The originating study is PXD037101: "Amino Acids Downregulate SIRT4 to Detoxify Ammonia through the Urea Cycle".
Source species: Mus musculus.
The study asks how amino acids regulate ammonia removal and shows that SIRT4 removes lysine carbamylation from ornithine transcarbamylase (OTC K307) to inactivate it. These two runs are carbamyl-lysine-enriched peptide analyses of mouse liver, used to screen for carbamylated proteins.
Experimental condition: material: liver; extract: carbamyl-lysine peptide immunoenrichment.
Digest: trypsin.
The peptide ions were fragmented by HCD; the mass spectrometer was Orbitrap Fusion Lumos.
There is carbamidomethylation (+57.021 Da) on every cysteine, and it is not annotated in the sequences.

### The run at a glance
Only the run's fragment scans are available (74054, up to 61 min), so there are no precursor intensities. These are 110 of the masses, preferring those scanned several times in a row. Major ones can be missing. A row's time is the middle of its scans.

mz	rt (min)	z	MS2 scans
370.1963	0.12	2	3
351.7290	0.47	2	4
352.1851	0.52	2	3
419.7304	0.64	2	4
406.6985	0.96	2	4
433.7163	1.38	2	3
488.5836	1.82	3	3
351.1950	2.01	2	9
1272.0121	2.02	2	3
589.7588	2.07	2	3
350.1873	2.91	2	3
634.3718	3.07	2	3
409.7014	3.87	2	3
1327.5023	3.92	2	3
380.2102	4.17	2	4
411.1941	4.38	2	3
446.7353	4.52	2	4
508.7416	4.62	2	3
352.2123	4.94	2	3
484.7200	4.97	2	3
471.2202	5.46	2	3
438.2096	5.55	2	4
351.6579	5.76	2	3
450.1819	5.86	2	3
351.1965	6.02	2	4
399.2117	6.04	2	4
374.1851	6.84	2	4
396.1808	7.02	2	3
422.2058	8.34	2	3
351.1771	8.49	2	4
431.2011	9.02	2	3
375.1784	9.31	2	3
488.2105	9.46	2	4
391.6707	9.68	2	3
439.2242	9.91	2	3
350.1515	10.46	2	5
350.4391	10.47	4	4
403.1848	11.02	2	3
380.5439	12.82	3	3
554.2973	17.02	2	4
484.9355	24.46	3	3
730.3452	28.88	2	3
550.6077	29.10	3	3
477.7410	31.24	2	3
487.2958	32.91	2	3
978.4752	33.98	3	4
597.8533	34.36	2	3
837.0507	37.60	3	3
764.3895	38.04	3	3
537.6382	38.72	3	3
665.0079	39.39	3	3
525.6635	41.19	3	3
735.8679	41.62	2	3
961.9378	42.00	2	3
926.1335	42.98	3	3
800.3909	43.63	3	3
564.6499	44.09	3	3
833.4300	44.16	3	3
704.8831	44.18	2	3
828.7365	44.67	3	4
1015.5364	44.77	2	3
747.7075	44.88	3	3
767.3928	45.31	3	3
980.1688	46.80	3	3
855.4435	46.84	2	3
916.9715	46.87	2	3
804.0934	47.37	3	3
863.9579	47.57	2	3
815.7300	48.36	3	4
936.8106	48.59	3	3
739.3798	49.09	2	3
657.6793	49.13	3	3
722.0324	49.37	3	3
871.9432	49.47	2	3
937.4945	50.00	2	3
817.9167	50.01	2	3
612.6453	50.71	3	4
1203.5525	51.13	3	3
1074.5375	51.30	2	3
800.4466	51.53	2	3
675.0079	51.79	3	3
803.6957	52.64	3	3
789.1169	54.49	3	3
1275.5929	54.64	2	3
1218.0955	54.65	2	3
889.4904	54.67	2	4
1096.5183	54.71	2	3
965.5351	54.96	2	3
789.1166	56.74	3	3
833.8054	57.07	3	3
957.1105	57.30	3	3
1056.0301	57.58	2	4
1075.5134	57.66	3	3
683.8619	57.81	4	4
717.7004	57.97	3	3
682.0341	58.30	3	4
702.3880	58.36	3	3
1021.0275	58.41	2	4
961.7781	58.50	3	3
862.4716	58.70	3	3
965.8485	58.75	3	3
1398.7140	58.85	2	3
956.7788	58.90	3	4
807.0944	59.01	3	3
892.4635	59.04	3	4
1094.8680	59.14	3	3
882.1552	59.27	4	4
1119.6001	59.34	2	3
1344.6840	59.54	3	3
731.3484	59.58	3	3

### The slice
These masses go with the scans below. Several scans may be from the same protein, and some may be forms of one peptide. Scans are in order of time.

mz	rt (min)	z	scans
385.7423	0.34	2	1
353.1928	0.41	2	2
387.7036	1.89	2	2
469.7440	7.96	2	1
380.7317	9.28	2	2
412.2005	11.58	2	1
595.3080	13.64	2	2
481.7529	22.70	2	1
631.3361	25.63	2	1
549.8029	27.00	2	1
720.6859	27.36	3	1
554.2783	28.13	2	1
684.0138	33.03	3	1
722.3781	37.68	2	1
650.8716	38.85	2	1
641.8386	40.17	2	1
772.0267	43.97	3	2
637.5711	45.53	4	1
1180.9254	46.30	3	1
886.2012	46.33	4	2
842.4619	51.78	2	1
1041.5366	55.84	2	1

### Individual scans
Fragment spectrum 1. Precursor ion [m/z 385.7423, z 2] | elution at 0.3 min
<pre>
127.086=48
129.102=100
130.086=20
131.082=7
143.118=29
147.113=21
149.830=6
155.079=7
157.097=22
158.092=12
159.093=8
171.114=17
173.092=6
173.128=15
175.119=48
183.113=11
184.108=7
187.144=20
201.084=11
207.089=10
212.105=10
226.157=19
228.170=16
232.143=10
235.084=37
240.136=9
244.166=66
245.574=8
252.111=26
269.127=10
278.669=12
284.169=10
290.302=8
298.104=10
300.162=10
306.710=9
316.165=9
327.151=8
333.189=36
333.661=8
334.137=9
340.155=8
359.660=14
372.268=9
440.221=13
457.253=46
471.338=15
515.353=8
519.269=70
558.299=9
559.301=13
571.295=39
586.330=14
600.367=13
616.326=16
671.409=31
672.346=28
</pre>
Peak annotations: 129.102 is y1-H2O | 130.086 is y1-NH3 | 143.118 is a2 | 147.113 is y1 | 171.114 is b2 | 226.157 is y2-H2O | 244.166 is y2 | 471.338 is y4 | 600.367 is y5 | 671.409 is y6
Interpretation: VAEVKPK (prob. 95%)
Source protein: Disheveled-associated activator of morphogenesis 1 (Daam1, Q8BPM0)

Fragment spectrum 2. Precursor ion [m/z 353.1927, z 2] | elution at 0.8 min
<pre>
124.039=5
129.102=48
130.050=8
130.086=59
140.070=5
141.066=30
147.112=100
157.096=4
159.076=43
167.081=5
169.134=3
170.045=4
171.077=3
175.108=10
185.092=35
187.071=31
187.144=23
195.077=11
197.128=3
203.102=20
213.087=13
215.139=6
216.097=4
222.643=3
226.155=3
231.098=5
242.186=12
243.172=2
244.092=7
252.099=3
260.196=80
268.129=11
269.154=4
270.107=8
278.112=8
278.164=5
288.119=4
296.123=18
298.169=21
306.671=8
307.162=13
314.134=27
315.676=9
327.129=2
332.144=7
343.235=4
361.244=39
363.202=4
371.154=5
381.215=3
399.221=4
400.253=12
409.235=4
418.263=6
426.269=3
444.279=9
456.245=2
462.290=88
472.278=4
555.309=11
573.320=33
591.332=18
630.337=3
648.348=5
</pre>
Peak annotations: 129.102 is y1-H2O | 130.086 is y1-NH3 | 147.112 is y1 | 159.076 is internal GE-CO | 175.108 is internal TT-CO | 185.092 is internal TT-H2O | 187.071 is internal GE | 187.144 is internal TL-CO | 197.128 is internal TL-H2O | 203.102 is internal TT | 213.087 is internal ET-H2O | 215.139 is internal TL | 216.097 is a3 | 222.643 is y4-H2O^2 | 231.098 is internal ET | 242.186 is y2-H2O | 243.172 is y2-NH3 | 244.092 is b3 | 260.196 is y2 | 270.107 is internal GET-H2O | 288.119 is internal GET | 314.134 is internal ETT-H2O | 315.676 is y6-H2O^2 | 327.129 is b4-H2O | 332.144 is internal ETT | 343.235 is y3-H2O | 361.244 is y3 | 444.279 is y4-H2O | 462.290 is y4 | 573.320 is y5-H2O | 591.332 is y5 | 648.348 is y6
Interpretation: GGETTLK (prob. 99%)
Source protein: Protein NDRG2 (Ndrg2, Q9QYG0)

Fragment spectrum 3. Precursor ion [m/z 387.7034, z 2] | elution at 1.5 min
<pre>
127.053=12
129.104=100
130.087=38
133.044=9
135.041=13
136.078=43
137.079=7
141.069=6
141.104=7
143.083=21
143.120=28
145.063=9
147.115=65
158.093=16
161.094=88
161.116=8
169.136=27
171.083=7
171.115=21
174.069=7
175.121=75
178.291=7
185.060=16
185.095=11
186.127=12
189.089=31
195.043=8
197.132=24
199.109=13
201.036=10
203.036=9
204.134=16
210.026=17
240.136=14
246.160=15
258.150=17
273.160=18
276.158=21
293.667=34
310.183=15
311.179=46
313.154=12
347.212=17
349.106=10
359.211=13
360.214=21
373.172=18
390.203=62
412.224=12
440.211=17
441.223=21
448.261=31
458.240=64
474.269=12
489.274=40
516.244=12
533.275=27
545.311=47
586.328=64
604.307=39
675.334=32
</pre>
Peak annotations: 129.104 is y1-H2O | 130.087 is y1-NH3 | 147.115 is y1 | 161.094 is a2 | 189.089 is b2 | 258.150 is a3 | 276.158 is y2 | 293.667 is y5^2 | 373.172 is y3-NH3 | 390.203 is y3 | 489.274 is y4 | 586.328 is y5
Interpretation: TSPVNEK (prob. 98%)
Source protein: Angiotensinogen (Agt, P11859)

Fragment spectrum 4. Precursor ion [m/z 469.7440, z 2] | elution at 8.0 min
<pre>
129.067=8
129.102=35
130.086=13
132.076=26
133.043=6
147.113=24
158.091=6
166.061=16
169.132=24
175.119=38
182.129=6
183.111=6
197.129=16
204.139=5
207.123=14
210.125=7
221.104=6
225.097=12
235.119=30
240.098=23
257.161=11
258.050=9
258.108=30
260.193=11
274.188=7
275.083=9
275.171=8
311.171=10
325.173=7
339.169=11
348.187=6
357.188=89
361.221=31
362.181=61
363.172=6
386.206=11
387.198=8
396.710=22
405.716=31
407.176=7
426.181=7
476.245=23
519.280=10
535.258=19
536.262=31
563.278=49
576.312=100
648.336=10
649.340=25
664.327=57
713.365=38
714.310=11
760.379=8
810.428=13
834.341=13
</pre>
Peak annotations: 129.067 is b2 | 158.091 is y1-NH3 | 175.119 is y1 | 257.161 is y2-NH3 | 274.188 is y2 | 348.187 is y7-H2O^2 | 357.188 is y7^2 | 361.221 is y3 | 363.172 is b4 | 396.710 is y8-H2O^2 | 405.716 is y8^2 | 519.280 is y5 | 576.312 is y6 | 713.365 is y7 | 810.428 is y8
Interpretation: GAPHGSASVR (prob. 99%)
Source protein: Interferon-induced transmembrane protein 3 (Ifitm3, Q9CQW9)

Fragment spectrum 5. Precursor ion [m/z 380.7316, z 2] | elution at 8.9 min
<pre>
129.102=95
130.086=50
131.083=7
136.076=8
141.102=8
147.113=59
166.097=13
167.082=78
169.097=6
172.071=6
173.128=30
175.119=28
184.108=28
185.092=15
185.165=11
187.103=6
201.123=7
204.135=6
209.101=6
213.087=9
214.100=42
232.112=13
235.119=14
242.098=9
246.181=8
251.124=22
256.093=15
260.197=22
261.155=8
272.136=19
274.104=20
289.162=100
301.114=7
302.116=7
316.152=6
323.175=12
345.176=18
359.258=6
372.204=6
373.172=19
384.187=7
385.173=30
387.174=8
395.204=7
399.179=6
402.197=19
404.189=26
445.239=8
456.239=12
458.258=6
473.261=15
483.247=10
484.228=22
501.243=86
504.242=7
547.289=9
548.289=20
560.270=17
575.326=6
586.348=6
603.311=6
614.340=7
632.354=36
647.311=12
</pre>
Peak annotations: 129.102 is y1-H2O | 130.086 is y1-NH3 | 147.113 is y1 | 169.097 is b2-NH3 | 256.093 is internal GTD-H2O | 260.197 is y2 | 274.104 is internal GTD | 359.258 is y3 | 384.187 is b4-H2O | 385.173 is b4-NH3 | 402.197 is b4 | 483.247 is b5-H2O | 484.228 is b5-NH3 | 575.326 is y5 | 586.348 is a6 | 614.340 is b6 | 632.354 is y6
Interpretation: KGTDVLK (prob. 99%)
Source protein: 2-Hydroxyacid oxidase 1 (Hao1, Q9WU19)

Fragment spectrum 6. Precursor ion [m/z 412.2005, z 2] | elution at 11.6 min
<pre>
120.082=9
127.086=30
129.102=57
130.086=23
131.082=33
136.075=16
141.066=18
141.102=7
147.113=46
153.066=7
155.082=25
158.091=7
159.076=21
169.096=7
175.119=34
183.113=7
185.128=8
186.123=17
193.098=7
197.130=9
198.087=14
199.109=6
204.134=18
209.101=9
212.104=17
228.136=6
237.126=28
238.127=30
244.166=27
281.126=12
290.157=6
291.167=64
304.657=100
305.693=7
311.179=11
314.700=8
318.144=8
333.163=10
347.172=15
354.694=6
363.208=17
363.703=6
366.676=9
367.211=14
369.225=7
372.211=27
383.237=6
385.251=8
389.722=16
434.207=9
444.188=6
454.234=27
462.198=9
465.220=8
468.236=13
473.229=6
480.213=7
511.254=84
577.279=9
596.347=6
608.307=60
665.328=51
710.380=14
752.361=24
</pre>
Peak annotations: 127.086 is internal GP-CO | 129.102 is y1-H2O | 130.086 is y1-NH3 | 131.082 is a2 | 136.075 is imm(Y) | 141.066 is b2-H2O | 147.113 is y1 | 155.082 is internal GP | 159.076 is b2 | 186.123 is y2-H2O | 198.087 is b3-H2O | 204.134 is y2 | 212.104 is internal GPG | 291.167 is y3 | 304.657 is y6^2 | 318.144 is internal PGY | 333.163 is y7^2 | 454.234 is y4 | 462.198 is internal PGYSG | 511.254 is y5 | 608.307 is y6 | 665.328 is y7 | 752.361 is y8
Interpretation: ASGPGYSGK (prob. 99%)
Source protein: N-acetyltransferase family 8 member 2 (Nat8f2, Q8CHQ9)

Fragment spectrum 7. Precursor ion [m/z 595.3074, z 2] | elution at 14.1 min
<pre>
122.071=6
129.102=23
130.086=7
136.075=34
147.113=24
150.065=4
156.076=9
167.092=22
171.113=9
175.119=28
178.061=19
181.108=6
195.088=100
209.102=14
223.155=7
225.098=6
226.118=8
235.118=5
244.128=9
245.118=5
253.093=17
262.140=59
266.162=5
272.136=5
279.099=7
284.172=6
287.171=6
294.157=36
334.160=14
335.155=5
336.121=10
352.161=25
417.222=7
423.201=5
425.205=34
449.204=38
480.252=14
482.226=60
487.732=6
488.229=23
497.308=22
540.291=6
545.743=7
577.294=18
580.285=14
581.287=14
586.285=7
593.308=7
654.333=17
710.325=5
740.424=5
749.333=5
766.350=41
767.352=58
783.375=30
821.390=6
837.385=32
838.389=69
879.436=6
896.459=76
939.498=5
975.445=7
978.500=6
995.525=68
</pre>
Peak annotations: 167.092 is a2 | 175.119 is y1 | 195.088 is b2 | 266.162 is a3 | 294.157 is b3 | 540.291 is y4 | 654.333 is y5 | 766.350 is y6-NH3 | 783.375 is y6 | 879.436 is y7-NH3 | 896.459 is y7 | 978.500 is y8-NH3 | 995.525 is y8
Interpretation: GHVLENHVER (prob. 99%)
Source protein: Inter-alpha-trypsin inhibitor heavy chain H1 (Itih1, Q61702)
Apparently also in the isolation window: VDHAGEYGANR/2 at m/z 594.77, with 352.161 is b3 | 417.222 is y4 | 423.201 is b4 | 580.285 is y5 | 837.385 is y8

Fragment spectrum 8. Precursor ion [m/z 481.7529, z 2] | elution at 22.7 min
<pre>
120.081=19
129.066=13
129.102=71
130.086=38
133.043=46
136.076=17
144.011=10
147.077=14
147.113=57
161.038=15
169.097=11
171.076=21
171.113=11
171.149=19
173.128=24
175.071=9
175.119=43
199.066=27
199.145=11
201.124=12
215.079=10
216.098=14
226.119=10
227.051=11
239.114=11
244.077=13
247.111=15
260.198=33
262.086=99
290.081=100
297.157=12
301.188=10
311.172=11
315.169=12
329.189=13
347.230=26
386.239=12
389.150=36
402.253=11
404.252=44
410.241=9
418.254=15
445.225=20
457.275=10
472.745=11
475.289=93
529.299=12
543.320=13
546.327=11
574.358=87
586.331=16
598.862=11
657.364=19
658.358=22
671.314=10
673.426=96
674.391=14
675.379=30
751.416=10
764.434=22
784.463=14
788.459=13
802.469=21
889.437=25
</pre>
Peak annotations: 129.066 is internal AG | 129.102 is y1-H2O | 130.086 is y1-NH3 | 133.043 is a1 | 147.113 is y1 | 171.113 is internal VA | 171.149 is internal VV-CO | 173.128 is internal SL-CO | 199.145 is internal VV | 201.124 is internal SL | 216.098 is internal AGS | 260.198 is y2 | 262.086 is a2 | 290.081 is b2 | 315.169 is internal VAGS | 347.230 is y3 | 386.239 is y4-H2O | 389.150 is b3 | 404.252 is y4 | 457.275 is y5-H2O | 472.745 is precursor-H2O^2 | 475.289 is y5 | 574.358 is y6 | 673.426 is y7 | 784.463 is y8-H2O | 802.469 is y8
Interpretation: CEVVAGSLK (prob. 99%)
Source protein: von Willebrand factor A domain-containing protein 8 (Vwa8, Q8CC88)

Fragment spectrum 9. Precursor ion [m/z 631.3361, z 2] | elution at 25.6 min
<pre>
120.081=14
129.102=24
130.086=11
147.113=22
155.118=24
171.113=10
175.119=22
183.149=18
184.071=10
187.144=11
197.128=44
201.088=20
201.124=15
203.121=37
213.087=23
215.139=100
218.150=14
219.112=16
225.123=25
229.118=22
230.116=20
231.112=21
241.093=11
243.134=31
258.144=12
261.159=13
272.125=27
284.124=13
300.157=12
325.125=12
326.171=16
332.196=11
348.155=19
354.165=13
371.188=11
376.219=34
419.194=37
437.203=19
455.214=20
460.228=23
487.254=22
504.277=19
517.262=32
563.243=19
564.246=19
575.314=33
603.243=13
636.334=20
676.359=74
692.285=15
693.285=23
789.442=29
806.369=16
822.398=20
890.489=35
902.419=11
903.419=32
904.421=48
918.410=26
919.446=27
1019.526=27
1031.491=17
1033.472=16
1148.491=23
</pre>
Peak annotations: 129.102 is y1-H2O | 130.086 is y1-NH3 | 147.113 is y1 | 215.139 is a2 | 225.123 is b2-H2O | 243.134 is b2 | 258.144 is y2-NH3 | 354.165 is b3-H2O | 376.219 is y3 | 455.214 is b4-H2O | 487.254 is y4-NH3 | 504.277 is y4 | 575.314 is y5 | 676.359 is y6 | 789.442 is y7 | 890.489 is y8 | 1019.526 is y9
Interpretation: ELETLTAQTQK (prob. 99%)
Source protein: C-type lectin domain family 4 member F (Clec4f, P70194)

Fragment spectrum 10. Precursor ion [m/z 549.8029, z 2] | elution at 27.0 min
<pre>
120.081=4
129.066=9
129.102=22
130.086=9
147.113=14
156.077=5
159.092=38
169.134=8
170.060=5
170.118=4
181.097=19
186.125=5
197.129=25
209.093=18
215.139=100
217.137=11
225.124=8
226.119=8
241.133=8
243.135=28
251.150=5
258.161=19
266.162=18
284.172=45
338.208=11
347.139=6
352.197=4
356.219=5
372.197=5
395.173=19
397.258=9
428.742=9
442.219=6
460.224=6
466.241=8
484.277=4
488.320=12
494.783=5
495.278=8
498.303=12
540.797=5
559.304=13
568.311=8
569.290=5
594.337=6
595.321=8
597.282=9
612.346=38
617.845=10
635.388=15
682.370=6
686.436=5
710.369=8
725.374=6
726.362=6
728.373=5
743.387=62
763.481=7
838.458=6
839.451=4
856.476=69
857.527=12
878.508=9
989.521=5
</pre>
Peak annotations: 129.102 is y1-H2O | 130.086 is y1-NH3 | 147.113 is y1 | 215.139 is a2 | 225.124 is b2-H2O | 243.135 is b2 | 251.150 is internal LH | 266.162 is y2-H2O | 284.172 is y2 | 338.208 is b3-H2O | 347.139 is internal MNT | 352.197 is internal TLH | 356.219 is b3 | 372.197 is y6^2 | 397.258 is y3 | 428.742 is y7^2 | 460.224 is internal LMNT | 466.241 is internal NTLH | 498.303 is y4 | 540.797 is precursor-H2O^2 | 594.337 is y5-H2O | 595.321 is y5-NH3 | 612.346 is y5 | 725.374 is y6-H2O | 726.362 is y6-NH3 | 743.387 is y6 | 838.458 is y7-H2O | 839.451 is y7-NH3 | 856.476 is y7
Interpretation: EILMNTLHK (prob. 99%)
Source protein: von Willebrand factor A domain-containing protein 8 (Vwa8, Q8CC88)

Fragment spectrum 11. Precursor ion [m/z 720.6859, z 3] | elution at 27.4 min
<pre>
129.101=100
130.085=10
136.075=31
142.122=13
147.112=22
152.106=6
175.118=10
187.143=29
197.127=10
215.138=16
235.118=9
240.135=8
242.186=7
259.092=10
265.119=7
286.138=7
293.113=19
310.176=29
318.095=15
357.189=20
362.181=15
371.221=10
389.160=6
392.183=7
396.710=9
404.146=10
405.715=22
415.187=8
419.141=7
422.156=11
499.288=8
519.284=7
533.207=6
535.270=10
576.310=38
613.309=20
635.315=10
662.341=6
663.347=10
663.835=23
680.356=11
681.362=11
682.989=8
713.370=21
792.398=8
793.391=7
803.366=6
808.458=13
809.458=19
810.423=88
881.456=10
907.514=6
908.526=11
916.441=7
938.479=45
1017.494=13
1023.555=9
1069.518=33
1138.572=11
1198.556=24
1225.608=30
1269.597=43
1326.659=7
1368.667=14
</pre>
Relative to scan 4, this peptide measures about 1221.56 Da heavier. Shared peaks include that scan's y1, y5, y6, y7, y7^2, y8 and y8^2.
Peak annotations: 136.075 is imm(Y) | 175.118 is y1 | 235.118 is internal PH | 242.186 is b2 | 259.092 is internal EE | 265.119 is internal EY-CO | 293.113 is internal EY | 357.189 is y7^2 | 392.183 is internal YEV | 396.710 is y8-H2O^2 | 404.146 is internal EEY-H2O | 405.715 is y8^2 | 422.156 is internal EEY | 519.284 is y5 | 535.270 is y11^2 | 576.310 is y6 | 635.315 is y13^2 | 682.989 is y19^3 | 713.370 is y7 | 793.391 is y8-NH3 | 810.423 is y8 | 881.456 is y9 | 938.479 is y10 | 1069.518 is y11 | 1198.556 is y12 | 1269.597 is y13 | 1368.667 is y14
Interpretation: IKEEYEVAEMGAPHGSASVR (prob. 99%)
Source protein: Interferon-induced transmembrane protein 3 (Ifitm3, Q9CQW9)

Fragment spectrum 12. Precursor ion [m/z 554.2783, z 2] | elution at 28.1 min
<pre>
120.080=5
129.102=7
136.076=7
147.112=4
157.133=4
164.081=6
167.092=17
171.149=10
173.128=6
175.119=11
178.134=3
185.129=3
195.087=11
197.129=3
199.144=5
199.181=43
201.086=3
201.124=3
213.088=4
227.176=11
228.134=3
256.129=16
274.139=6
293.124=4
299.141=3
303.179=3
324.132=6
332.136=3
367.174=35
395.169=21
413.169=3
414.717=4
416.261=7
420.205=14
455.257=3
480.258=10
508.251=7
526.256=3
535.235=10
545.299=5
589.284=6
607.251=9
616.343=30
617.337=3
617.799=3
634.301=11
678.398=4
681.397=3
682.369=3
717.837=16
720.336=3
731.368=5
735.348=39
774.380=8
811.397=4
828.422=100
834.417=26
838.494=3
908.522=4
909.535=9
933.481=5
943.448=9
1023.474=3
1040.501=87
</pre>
Peak annotations: 175.119 is y1 | 256.129 is b3-H2O | 274.139 is b3 | 420.205 is y4 | 535.235 is y5 | 634.301 is y6 | 735.348 is y7 | 834.417 is y8 | 933.481 is y9
Interpretation: SSVVTVDMGGR (prob. 99%)
Source protein: von Willebrand factor A domain-containing protein 8 (Vwa8, Q8CC88)

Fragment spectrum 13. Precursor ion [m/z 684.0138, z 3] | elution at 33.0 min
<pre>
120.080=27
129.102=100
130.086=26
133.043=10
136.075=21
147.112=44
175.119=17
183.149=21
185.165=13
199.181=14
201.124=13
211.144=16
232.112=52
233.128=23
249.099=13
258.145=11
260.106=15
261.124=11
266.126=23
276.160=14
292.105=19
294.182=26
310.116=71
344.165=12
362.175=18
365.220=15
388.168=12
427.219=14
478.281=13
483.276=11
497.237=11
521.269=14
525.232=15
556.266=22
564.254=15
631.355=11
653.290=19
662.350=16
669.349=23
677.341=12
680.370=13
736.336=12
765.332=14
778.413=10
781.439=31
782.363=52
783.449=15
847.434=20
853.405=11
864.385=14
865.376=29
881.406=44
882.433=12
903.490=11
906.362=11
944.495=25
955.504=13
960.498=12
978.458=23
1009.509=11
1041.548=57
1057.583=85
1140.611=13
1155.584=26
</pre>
Peak annotations: 120.080 is imm(F) | 129.102 is y1-H2O | 130.086 is y1-NH3 | 133.043 is a1 | 136.075 is imm(Y) | 147.112 is y1 | 232.112 is a2 | 260.106 is b2 | 294.182 is y2 | 362.175 is internal PYT | 365.220 is y3 | 388.168 is b3 | 521.269 is y9^2 | 525.232 is b4 | 564.254 is internal PYTMA | 653.290 is b5 | 680.370 is y6 | 781.439 is y7 | 853.405 is a7 | 881.406 is b7 | 944.495 is y8 | 1041.548 is y9
Interpretation: CVQHQEVKPYTMALAFK (prob. 99%)
Source protein: 5-formyltetrahydrofolate cyclo-ligase (Mthfs, Q9D110)

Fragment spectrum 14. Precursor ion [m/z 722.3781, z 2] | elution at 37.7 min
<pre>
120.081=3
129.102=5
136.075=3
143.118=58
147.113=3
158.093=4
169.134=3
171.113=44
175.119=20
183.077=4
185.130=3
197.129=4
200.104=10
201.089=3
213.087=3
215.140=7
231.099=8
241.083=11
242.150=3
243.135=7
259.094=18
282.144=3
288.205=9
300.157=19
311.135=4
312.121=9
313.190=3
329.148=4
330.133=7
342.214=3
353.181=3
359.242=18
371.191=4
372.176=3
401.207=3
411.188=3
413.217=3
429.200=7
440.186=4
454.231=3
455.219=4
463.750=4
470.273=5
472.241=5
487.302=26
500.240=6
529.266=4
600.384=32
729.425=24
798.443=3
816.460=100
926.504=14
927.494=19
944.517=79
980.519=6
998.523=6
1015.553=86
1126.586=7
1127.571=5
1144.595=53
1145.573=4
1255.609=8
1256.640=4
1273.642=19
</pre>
Peak annotations: 143.118 is a2 | 158.093 is y1-NH3 | 171.113 is b2 | 175.119 is y1 | 183.077 is internal EA-H2O | 185.130 is internal AL | 200.104 is internal AQ | 201.089 is internal EA | 215.140 is internal LE-CO | 231.099 is internal EE-CO | 241.083 is internal EE-H2O | 242.150 is internal IQ | 243.135 is internal LE | 259.094 is internal EE | 282.144 is b3-H2O | 288.205 is y2 | 300.157 is b3 | 311.135 is internal EAQ-H2O | 312.121 is internal EEA-H2O | 313.190 is internal IQA | 329.148 is internal EAQ | 330.133 is internal EEA | 342.214 is y3-NH3 | 353.181 is internal EIQ-H2O | 359.242 is y3 | 371.191 is internal EIQ | 372.176 is internal LEE | 401.207 is a4 | 411.188 is b4-H2O | 429.200 is b4 | 470.273 is y4-NH3 | 472.241 is a5 | 487.302 is y4 | 500.240 is b5 | 600.384 is y5 | 729.425 is y6 | 798.443 is y7-H2O | 816.460 is y7 | 926.504 is y8-H2O | 927.494 is y8-NH3 | 944.517 is y8 | 998.523 is y9-NH3 | 1015.553 is y9 | 1126.586 is y10-H2O | 1127.571 is y10-NH3 | 1144.595 is y10 | 1273.642 is y11
Interpretation: GLEEAQSEIQALR (prob. 99%)
Source protein: C-type lectin domain family 4 member F (Clec4f, P70194)

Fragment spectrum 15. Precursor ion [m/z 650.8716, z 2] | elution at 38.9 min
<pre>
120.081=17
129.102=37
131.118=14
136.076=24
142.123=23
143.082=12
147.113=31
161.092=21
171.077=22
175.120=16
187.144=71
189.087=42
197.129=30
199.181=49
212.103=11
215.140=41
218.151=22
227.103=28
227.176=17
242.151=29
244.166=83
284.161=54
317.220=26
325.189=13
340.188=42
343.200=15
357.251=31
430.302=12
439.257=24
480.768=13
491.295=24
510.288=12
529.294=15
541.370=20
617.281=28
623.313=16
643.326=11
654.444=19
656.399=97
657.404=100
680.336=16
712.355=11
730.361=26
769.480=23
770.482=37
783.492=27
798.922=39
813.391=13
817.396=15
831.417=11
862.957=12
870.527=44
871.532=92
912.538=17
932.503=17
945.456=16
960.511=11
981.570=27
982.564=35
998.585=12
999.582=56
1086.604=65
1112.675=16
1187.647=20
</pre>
Peak annotations: 129.102 is y1-H2O | 147.113 is y1 | 187.144 is a2 | 197.129 is b2-H2O | 215.140 is b2 | 244.166 is y2 | 284.161 is b3-H2O | 357.251 is y3 | 541.370 is y5 | 654.444 is y6 | 783.492 is y7 | 813.391 is b8-H2O | 831.417 is b8 | 912.538 is y8 | 981.570 is y9-H2O | 999.582 is y9 | 1086.604 is y10 | 1187.647 is y11
Interpretation: LTSSEEIALLPK (prob. 99%)
Source protein: 5-formyltetrahydrofolate cyclo-ligase (Mthfs, Q9D110)

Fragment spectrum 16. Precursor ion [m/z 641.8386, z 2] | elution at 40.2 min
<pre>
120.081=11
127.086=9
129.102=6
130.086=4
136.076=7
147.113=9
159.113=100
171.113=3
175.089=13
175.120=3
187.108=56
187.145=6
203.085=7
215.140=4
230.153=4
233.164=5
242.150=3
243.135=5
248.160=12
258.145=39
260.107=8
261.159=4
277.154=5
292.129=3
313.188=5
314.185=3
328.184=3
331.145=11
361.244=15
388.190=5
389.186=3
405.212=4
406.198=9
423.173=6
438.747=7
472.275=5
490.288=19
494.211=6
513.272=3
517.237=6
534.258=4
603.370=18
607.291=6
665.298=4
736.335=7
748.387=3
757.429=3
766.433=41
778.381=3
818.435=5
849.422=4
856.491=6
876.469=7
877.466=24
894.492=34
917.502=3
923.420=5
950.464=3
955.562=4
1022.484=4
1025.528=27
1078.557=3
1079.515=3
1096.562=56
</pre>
Peak annotations: 129.102 is y1-H2O | 130.086 is y1-NH3 | 136.076 is imm(Y) | 147.113 is y1 | 159.113 is a2 | 171.113 is internal VA | 175.089 is internal AM-CO | 187.108 is b2 | 187.145 is internal LT-CO | 203.085 is internal AM | 215.140 is internal LT | 230.153 is a3 | 243.135 is internal LE | 248.160 is y2 | 258.145 is b3 | 260.107 is internal MQ | 277.154 is internal YL | 292.129 is internal QY | 331.145 is internal AMQ | 361.244 is y3 | 388.190 is internal YLE-H2O | 389.186 is b4 | 405.212 is internal QYL | 406.198 is internal YLE | 423.173 is internal MQY | 438.747 is y7-H2O^2 | 472.275 is y4-H2O | 490.288 is y4 | 513.272 is y8^2 | 534.258 is internal QYLE | 603.370 is y5 | 766.433 is y6 | 877.466 is y7-NH3 | 894.492 is y7 | 1025.528 is y8 | 1078.557 is y9-H2O | 1096.562 is y9
Interpretation: SVAMQYLELTK (prob. 99%)
Source protein: von Willebrand factor A domain-containing protein 8 (Vwa8, Q8CC88)

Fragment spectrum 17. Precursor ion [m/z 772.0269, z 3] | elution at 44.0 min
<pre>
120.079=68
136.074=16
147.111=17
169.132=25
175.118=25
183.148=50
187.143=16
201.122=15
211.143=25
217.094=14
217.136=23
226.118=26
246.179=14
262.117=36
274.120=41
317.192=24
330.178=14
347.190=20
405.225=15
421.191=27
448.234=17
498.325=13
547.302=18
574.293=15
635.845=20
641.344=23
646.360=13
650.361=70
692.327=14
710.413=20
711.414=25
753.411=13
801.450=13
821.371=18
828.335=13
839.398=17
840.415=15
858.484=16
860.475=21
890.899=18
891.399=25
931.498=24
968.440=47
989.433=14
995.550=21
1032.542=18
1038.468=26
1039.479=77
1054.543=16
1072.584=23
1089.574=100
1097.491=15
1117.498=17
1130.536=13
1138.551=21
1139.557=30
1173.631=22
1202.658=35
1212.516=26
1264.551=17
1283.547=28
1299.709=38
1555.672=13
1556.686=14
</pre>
Peak annotations: 120.079 is imm(F) | 136.074 is imm(Y) | 175.118 is y1 | 274.120 is b2 | 405.225 is y3 | 421.191 is b3 | 890.899 is y14^2 | 891.399 is y14^2+i | 989.433 is y8 | 1117.498 is y9 | 1264.551 is y10 | 1555.672 is y12 | 1556.686 is y12+i
Interpretation: ICFIPQYQFQSNHMDMVR (prob. 99%)
Source protein: a variant or close relative of 5-formyltetrahydrofolate cyclo-ligase (Mthfs, Q9D110)
Apparently also in the isolation window: FNADEFEDMVAEK/2 at m/z 772.83, with 147.111 is y1 | 262.117 is b2 | 347.190 is y3 | 692.327 is y6 | 821.371 is y7 | 968.440 is y8 | 1283.547 is y11

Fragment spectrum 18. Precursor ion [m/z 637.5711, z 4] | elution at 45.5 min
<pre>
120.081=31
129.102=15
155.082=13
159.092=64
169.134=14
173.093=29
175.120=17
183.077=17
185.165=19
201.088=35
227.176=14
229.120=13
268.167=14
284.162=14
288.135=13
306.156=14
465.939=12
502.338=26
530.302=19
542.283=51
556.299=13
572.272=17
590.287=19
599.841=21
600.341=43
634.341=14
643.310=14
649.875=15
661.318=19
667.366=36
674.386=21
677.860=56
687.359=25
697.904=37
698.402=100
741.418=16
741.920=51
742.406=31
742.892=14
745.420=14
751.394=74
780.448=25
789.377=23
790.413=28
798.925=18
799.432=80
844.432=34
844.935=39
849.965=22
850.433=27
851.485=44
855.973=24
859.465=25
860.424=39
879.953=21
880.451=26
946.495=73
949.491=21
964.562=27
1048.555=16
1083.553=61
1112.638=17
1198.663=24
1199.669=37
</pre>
Peak annotations: 120.081 is imm(F) | 155.082 is internal AT-H2O | 159.092 is imm(W) | 173.093 is internal AT | 175.120 is y1 | 201.088 is b4-NH3^2 | 227.176 is internal LL | 229.120 is internal DL | 502.338 is y4 | 542.283 is y10^2 | 572.272 is b6-H2O | 590.287 is b6 | 600.341 is y5-NH3 | 634.341 is y12^2 | 643.310 is b7-H2O | 661.318 is b7 | 674.386 is y6 | 677.860 is y13^2 | 745.420 is y7 | 751.394 is y14^2 | 789.377 is b8 | 844.432 is y15^2 | 844.935 is y15^2+i | 859.465 is y8 | 879.953 is y16^2 | 880.451 is y16^2+i | 946.495 is y9 | 1083.553 is y10
Interpretation: SKDSATAQAWFSAIHSNAGDLLTR (prob. 99%)
Source protein: Beta-1-syntrophin (Sntb1, Q99L88)

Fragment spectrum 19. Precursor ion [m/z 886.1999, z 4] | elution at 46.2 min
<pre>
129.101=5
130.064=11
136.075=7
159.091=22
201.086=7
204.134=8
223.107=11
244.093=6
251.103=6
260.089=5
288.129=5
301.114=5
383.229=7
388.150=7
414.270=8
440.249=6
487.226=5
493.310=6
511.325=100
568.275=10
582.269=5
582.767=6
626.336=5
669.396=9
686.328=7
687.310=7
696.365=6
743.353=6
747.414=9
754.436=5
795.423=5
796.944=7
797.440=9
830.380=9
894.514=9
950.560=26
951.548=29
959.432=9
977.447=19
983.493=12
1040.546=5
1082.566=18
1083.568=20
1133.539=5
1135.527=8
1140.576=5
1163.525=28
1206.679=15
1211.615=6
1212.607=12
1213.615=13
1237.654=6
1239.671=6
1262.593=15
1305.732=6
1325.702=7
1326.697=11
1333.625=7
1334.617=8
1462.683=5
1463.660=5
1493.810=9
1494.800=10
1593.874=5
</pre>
Peak annotations: 129.101 is y1-H2O | 136.075 is imm(Y) | 159.091 is imm(W) | 201.086 is internal AE | 204.134 is y2 | 223.107 is a2 | 244.093 is internal DQ | 251.103 is b2 | 260.089 is internal SGD | 301.114 is internal GDQ | 414.270 is y4 | 440.249 is internal PVKD | 511.325 is y5 | 582.269 is b10^2 | 582.767 is b10^2+i | 686.328 is b6 | 743.353 is b7 | 747.414 is y15^2 | 754.436 is y7 | 796.944 is y16^2 | 797.440 is y16^2+i | 830.380 is b8 | 950.560 is y9 | 959.432 is b9-H2O | 977.447 is b9 | 1135.527 is a10 | 1163.525 is b10 | 1206.679 is y12 | 1262.593 is b11 | 1305.732 is y13 | 1333.625 is b12 | 1334.617 is b12+i | 1462.683 is b13 | 1493.810 is y15
Interpretation: SYLNAHGSFWVAESGDQVVGMVGAQPVKDPPLGK selected as M+1 (prob. 75%); else SYLNAHGSFWVAESGDQ(deam)VVGMVGAQPVKDPPLGK (prob. 25%)
The extra dalton could be deamidation or an isotope peak.
Source protein: N-acetyltransferase family 8 member 2 (Nat8f2, Q8CHQ9)

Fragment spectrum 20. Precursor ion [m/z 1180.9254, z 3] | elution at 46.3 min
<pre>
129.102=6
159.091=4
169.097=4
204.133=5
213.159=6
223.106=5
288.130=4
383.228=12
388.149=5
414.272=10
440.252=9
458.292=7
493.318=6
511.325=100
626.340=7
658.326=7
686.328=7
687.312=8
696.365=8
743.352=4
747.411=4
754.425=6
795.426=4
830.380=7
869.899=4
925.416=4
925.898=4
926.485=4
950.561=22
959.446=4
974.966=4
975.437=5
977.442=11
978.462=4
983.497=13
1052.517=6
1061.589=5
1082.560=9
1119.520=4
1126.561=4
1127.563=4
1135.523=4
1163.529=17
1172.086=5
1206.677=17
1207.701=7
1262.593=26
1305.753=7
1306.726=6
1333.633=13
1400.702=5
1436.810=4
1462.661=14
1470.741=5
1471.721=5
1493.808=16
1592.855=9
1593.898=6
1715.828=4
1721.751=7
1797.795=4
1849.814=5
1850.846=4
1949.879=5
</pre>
Peak annotations: 129.102 is y1-H2O | 159.091 is imm(W) | 204.133 is y2 | 223.106 is a2 | 388.149 is internal SGDQ | 414.272 is y4 | 440.252 is internal PVKD | 511.325 is y5 | 626.340 is y6 | 658.326 is b12-H2O^2 | 686.328 is b6 | 743.352 is b7 | 747.411 is y15^2 | 830.380 is b8 | 925.416 is b17^2 | 950.561 is y9 | 959.446 is b9-H2O | 977.442 is b9 | 1061.589 is y10-NH3 | 1163.529 is b10 | 1206.677 is y12 | 1262.593 is b11 | 1305.753 is y13 | 1333.633 is b12 | 1436.810 is y14 | 1462.661 is b13 | 1493.808 is y15 | 1592.855 is y16 | 1721.751 is b16 | 1849.814 is b17
Interpretation: SYLNAHGSFWVAESGDQVVGMVGAQPVKDPPLGK (prob. 99%)
Source protein: N-acetyltransferase family 8 member 2 (Nat8f2, Q8CHQ9)

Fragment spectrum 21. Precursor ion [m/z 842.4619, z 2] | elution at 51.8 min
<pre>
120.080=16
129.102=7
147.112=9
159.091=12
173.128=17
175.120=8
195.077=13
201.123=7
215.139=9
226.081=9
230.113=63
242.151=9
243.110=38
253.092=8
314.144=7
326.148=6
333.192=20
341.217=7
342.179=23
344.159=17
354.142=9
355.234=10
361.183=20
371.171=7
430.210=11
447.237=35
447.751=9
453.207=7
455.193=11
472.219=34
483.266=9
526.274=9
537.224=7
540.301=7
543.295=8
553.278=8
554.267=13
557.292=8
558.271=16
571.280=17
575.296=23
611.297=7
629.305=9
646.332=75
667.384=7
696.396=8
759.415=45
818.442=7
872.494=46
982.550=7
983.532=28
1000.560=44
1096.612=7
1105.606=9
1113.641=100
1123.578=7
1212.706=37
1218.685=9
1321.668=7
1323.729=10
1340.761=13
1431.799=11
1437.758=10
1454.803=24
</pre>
Peak annotations: 129.102 is y1-H2O | 147.112 is y1 | 159.091 is imm(W) | 230.113 is b2 | 242.151 is internal LQ | 243.110 is internal QN | 314.144 is internal AQN | 326.148 is b3-H2O | 333.192 is y2 | 341.217 is internal QVL | 342.179 is internal NQV | 344.159 is b3 | 355.234 is internal LQL | 430.210 is y3-NH3 | 447.237 is y3 | 455.193 is b4-NH3 | 472.219 is b4 | 553.278 is b5-H2O | 554.267 is b5-NH3 | 558.271 is y4-NH3 | 571.280 is b5 | 575.296 is y4 | 629.305 is y5-NH3 | 646.332 is y5 | 759.415 is y6 | 872.494 is y7 | 983.532 is y8-NH3 | 1000.560 is y8 | 1096.612 is y9-NH3 | 1113.641 is y9 | 1212.706 is y10 | 1323.729 is y11-NH3 | 1340.761 is y11 | 1437.758 is y12-NH3 | 1454.803 is y12
Interpretation: TQNQVLQLIAQNWK (prob. 99%)
Source protein: C-type lectin domain family 4 member F (Clec4f, P70194)

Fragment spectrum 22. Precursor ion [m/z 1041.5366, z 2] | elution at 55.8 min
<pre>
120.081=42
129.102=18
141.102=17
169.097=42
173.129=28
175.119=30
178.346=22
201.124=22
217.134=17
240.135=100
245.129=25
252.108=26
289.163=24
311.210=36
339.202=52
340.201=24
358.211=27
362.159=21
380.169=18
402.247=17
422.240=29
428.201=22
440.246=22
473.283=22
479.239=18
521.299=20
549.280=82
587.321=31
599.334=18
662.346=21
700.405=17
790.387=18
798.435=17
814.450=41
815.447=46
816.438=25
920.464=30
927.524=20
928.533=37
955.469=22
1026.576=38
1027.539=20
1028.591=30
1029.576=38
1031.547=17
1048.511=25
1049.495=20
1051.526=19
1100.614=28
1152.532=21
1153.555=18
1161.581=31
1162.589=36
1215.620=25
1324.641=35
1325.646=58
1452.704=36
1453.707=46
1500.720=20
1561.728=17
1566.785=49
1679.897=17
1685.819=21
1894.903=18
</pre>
Peak annotations: 120.081 is imm(F) | 175.119 is y1 | 549.280 is y4 | 920.464 is y7 | 1049.495 is y8 | 1162.589 is y9 | 1325.646 is y10 | 1453.707 is y11 | 1566.785 is y12 | 1679.897 is y13
Interpretation: ASPFLLQYIQ(deam)EEIPNYR (prob. 85%); else anything else (prob. 15%)
Source protein: Phosphoribosyl pyrophosphate synthase-associated protein 1 (Prpsap1, Q9D0M1)

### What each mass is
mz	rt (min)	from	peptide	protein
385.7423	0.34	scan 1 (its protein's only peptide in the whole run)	VAEVKPK	Daam1 (rests on one peptide)
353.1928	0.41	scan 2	GGETTLK	Ndrg2
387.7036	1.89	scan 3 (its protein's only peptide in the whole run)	TSPVNEK	Agt (rests on one peptide)
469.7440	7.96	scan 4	GAPHGSASVR	Ifitm3
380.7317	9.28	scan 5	KGTDVLK	Hao1
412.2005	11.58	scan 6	ASGPGYSGK	Nat8f2
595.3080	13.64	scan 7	GHVLENHVER	Itih1
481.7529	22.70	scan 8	CEVVAGSLK	Vwa8
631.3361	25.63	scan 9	ELETLTAQTQK	Clec4f
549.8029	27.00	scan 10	EILMNTLHK	Vwa8
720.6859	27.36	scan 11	IKEEYEVAEMGAPHGSASVR	Ifitm3
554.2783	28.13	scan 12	SSVVTVDMGGR	Vwa8
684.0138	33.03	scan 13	CVQHQEVKPYTMALAFK	Mthfs
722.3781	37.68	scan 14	GLEEAQSEIQALR	Clec4f
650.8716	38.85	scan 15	LTSSEEIALLPK	Mthfs
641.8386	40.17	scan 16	SVAMQYLELTK	Vwa8
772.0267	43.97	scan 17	ICFIPQYQFQSNHMDMVR	a variant or close relative of Mthfs
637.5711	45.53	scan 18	SKDSATAQAWFSAIHSNAGDLLTR	Sntb1
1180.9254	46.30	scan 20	SYLNAHGSFWVAESGDQVVGMVGAQPVKDPPLGK	Nat8f2
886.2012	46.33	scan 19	SYLNAHGSFWVAESGDQVVGMVGAQPVKDPPLGK selected as M+1 (uncertain)	Nat8f2
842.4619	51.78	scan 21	TQNQVLQLIAQNWK	Clec4f
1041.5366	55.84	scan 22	ASPFLLQYIQ(deam)EEIPNYR	Prpsap1

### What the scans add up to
- Scans 4 and 11: 2 peptides of Interferon-induced transmembrane protein 3 (Ifitm3, Q9CQW9). These scans cover residues 23-42 of its 137 residues.
- Scans 6, 19 and 20: 2 peptides of N-acetyltransferase family 8 member 2 (Nat8f2, Q8CHQ9). These scans cover residues 100-133 and 221-229 of its 238 residues.
- Scans 8, 10, 12 and 16: 4 peptides of von Willebrand factor A domain-containing protein 8 (Vwa8, Q8CC88). These scans cover residues 117-127, 723-731, 1013-1021 and 1496-1506 of its 1905 residues.
- Scans 9, 14 and 21: 3 peptides of C-type lectin domain family 4 member F (Clec4f, P70194). These scans cover residues 220-232, 280-290 and 404-417 of its 548 residues.
- Scans 13, 15 and 17: 3 peptides of 5-formyltetrahydrofolate cyclo-ligase (Mthfs, Q9D110) or of its close relatives.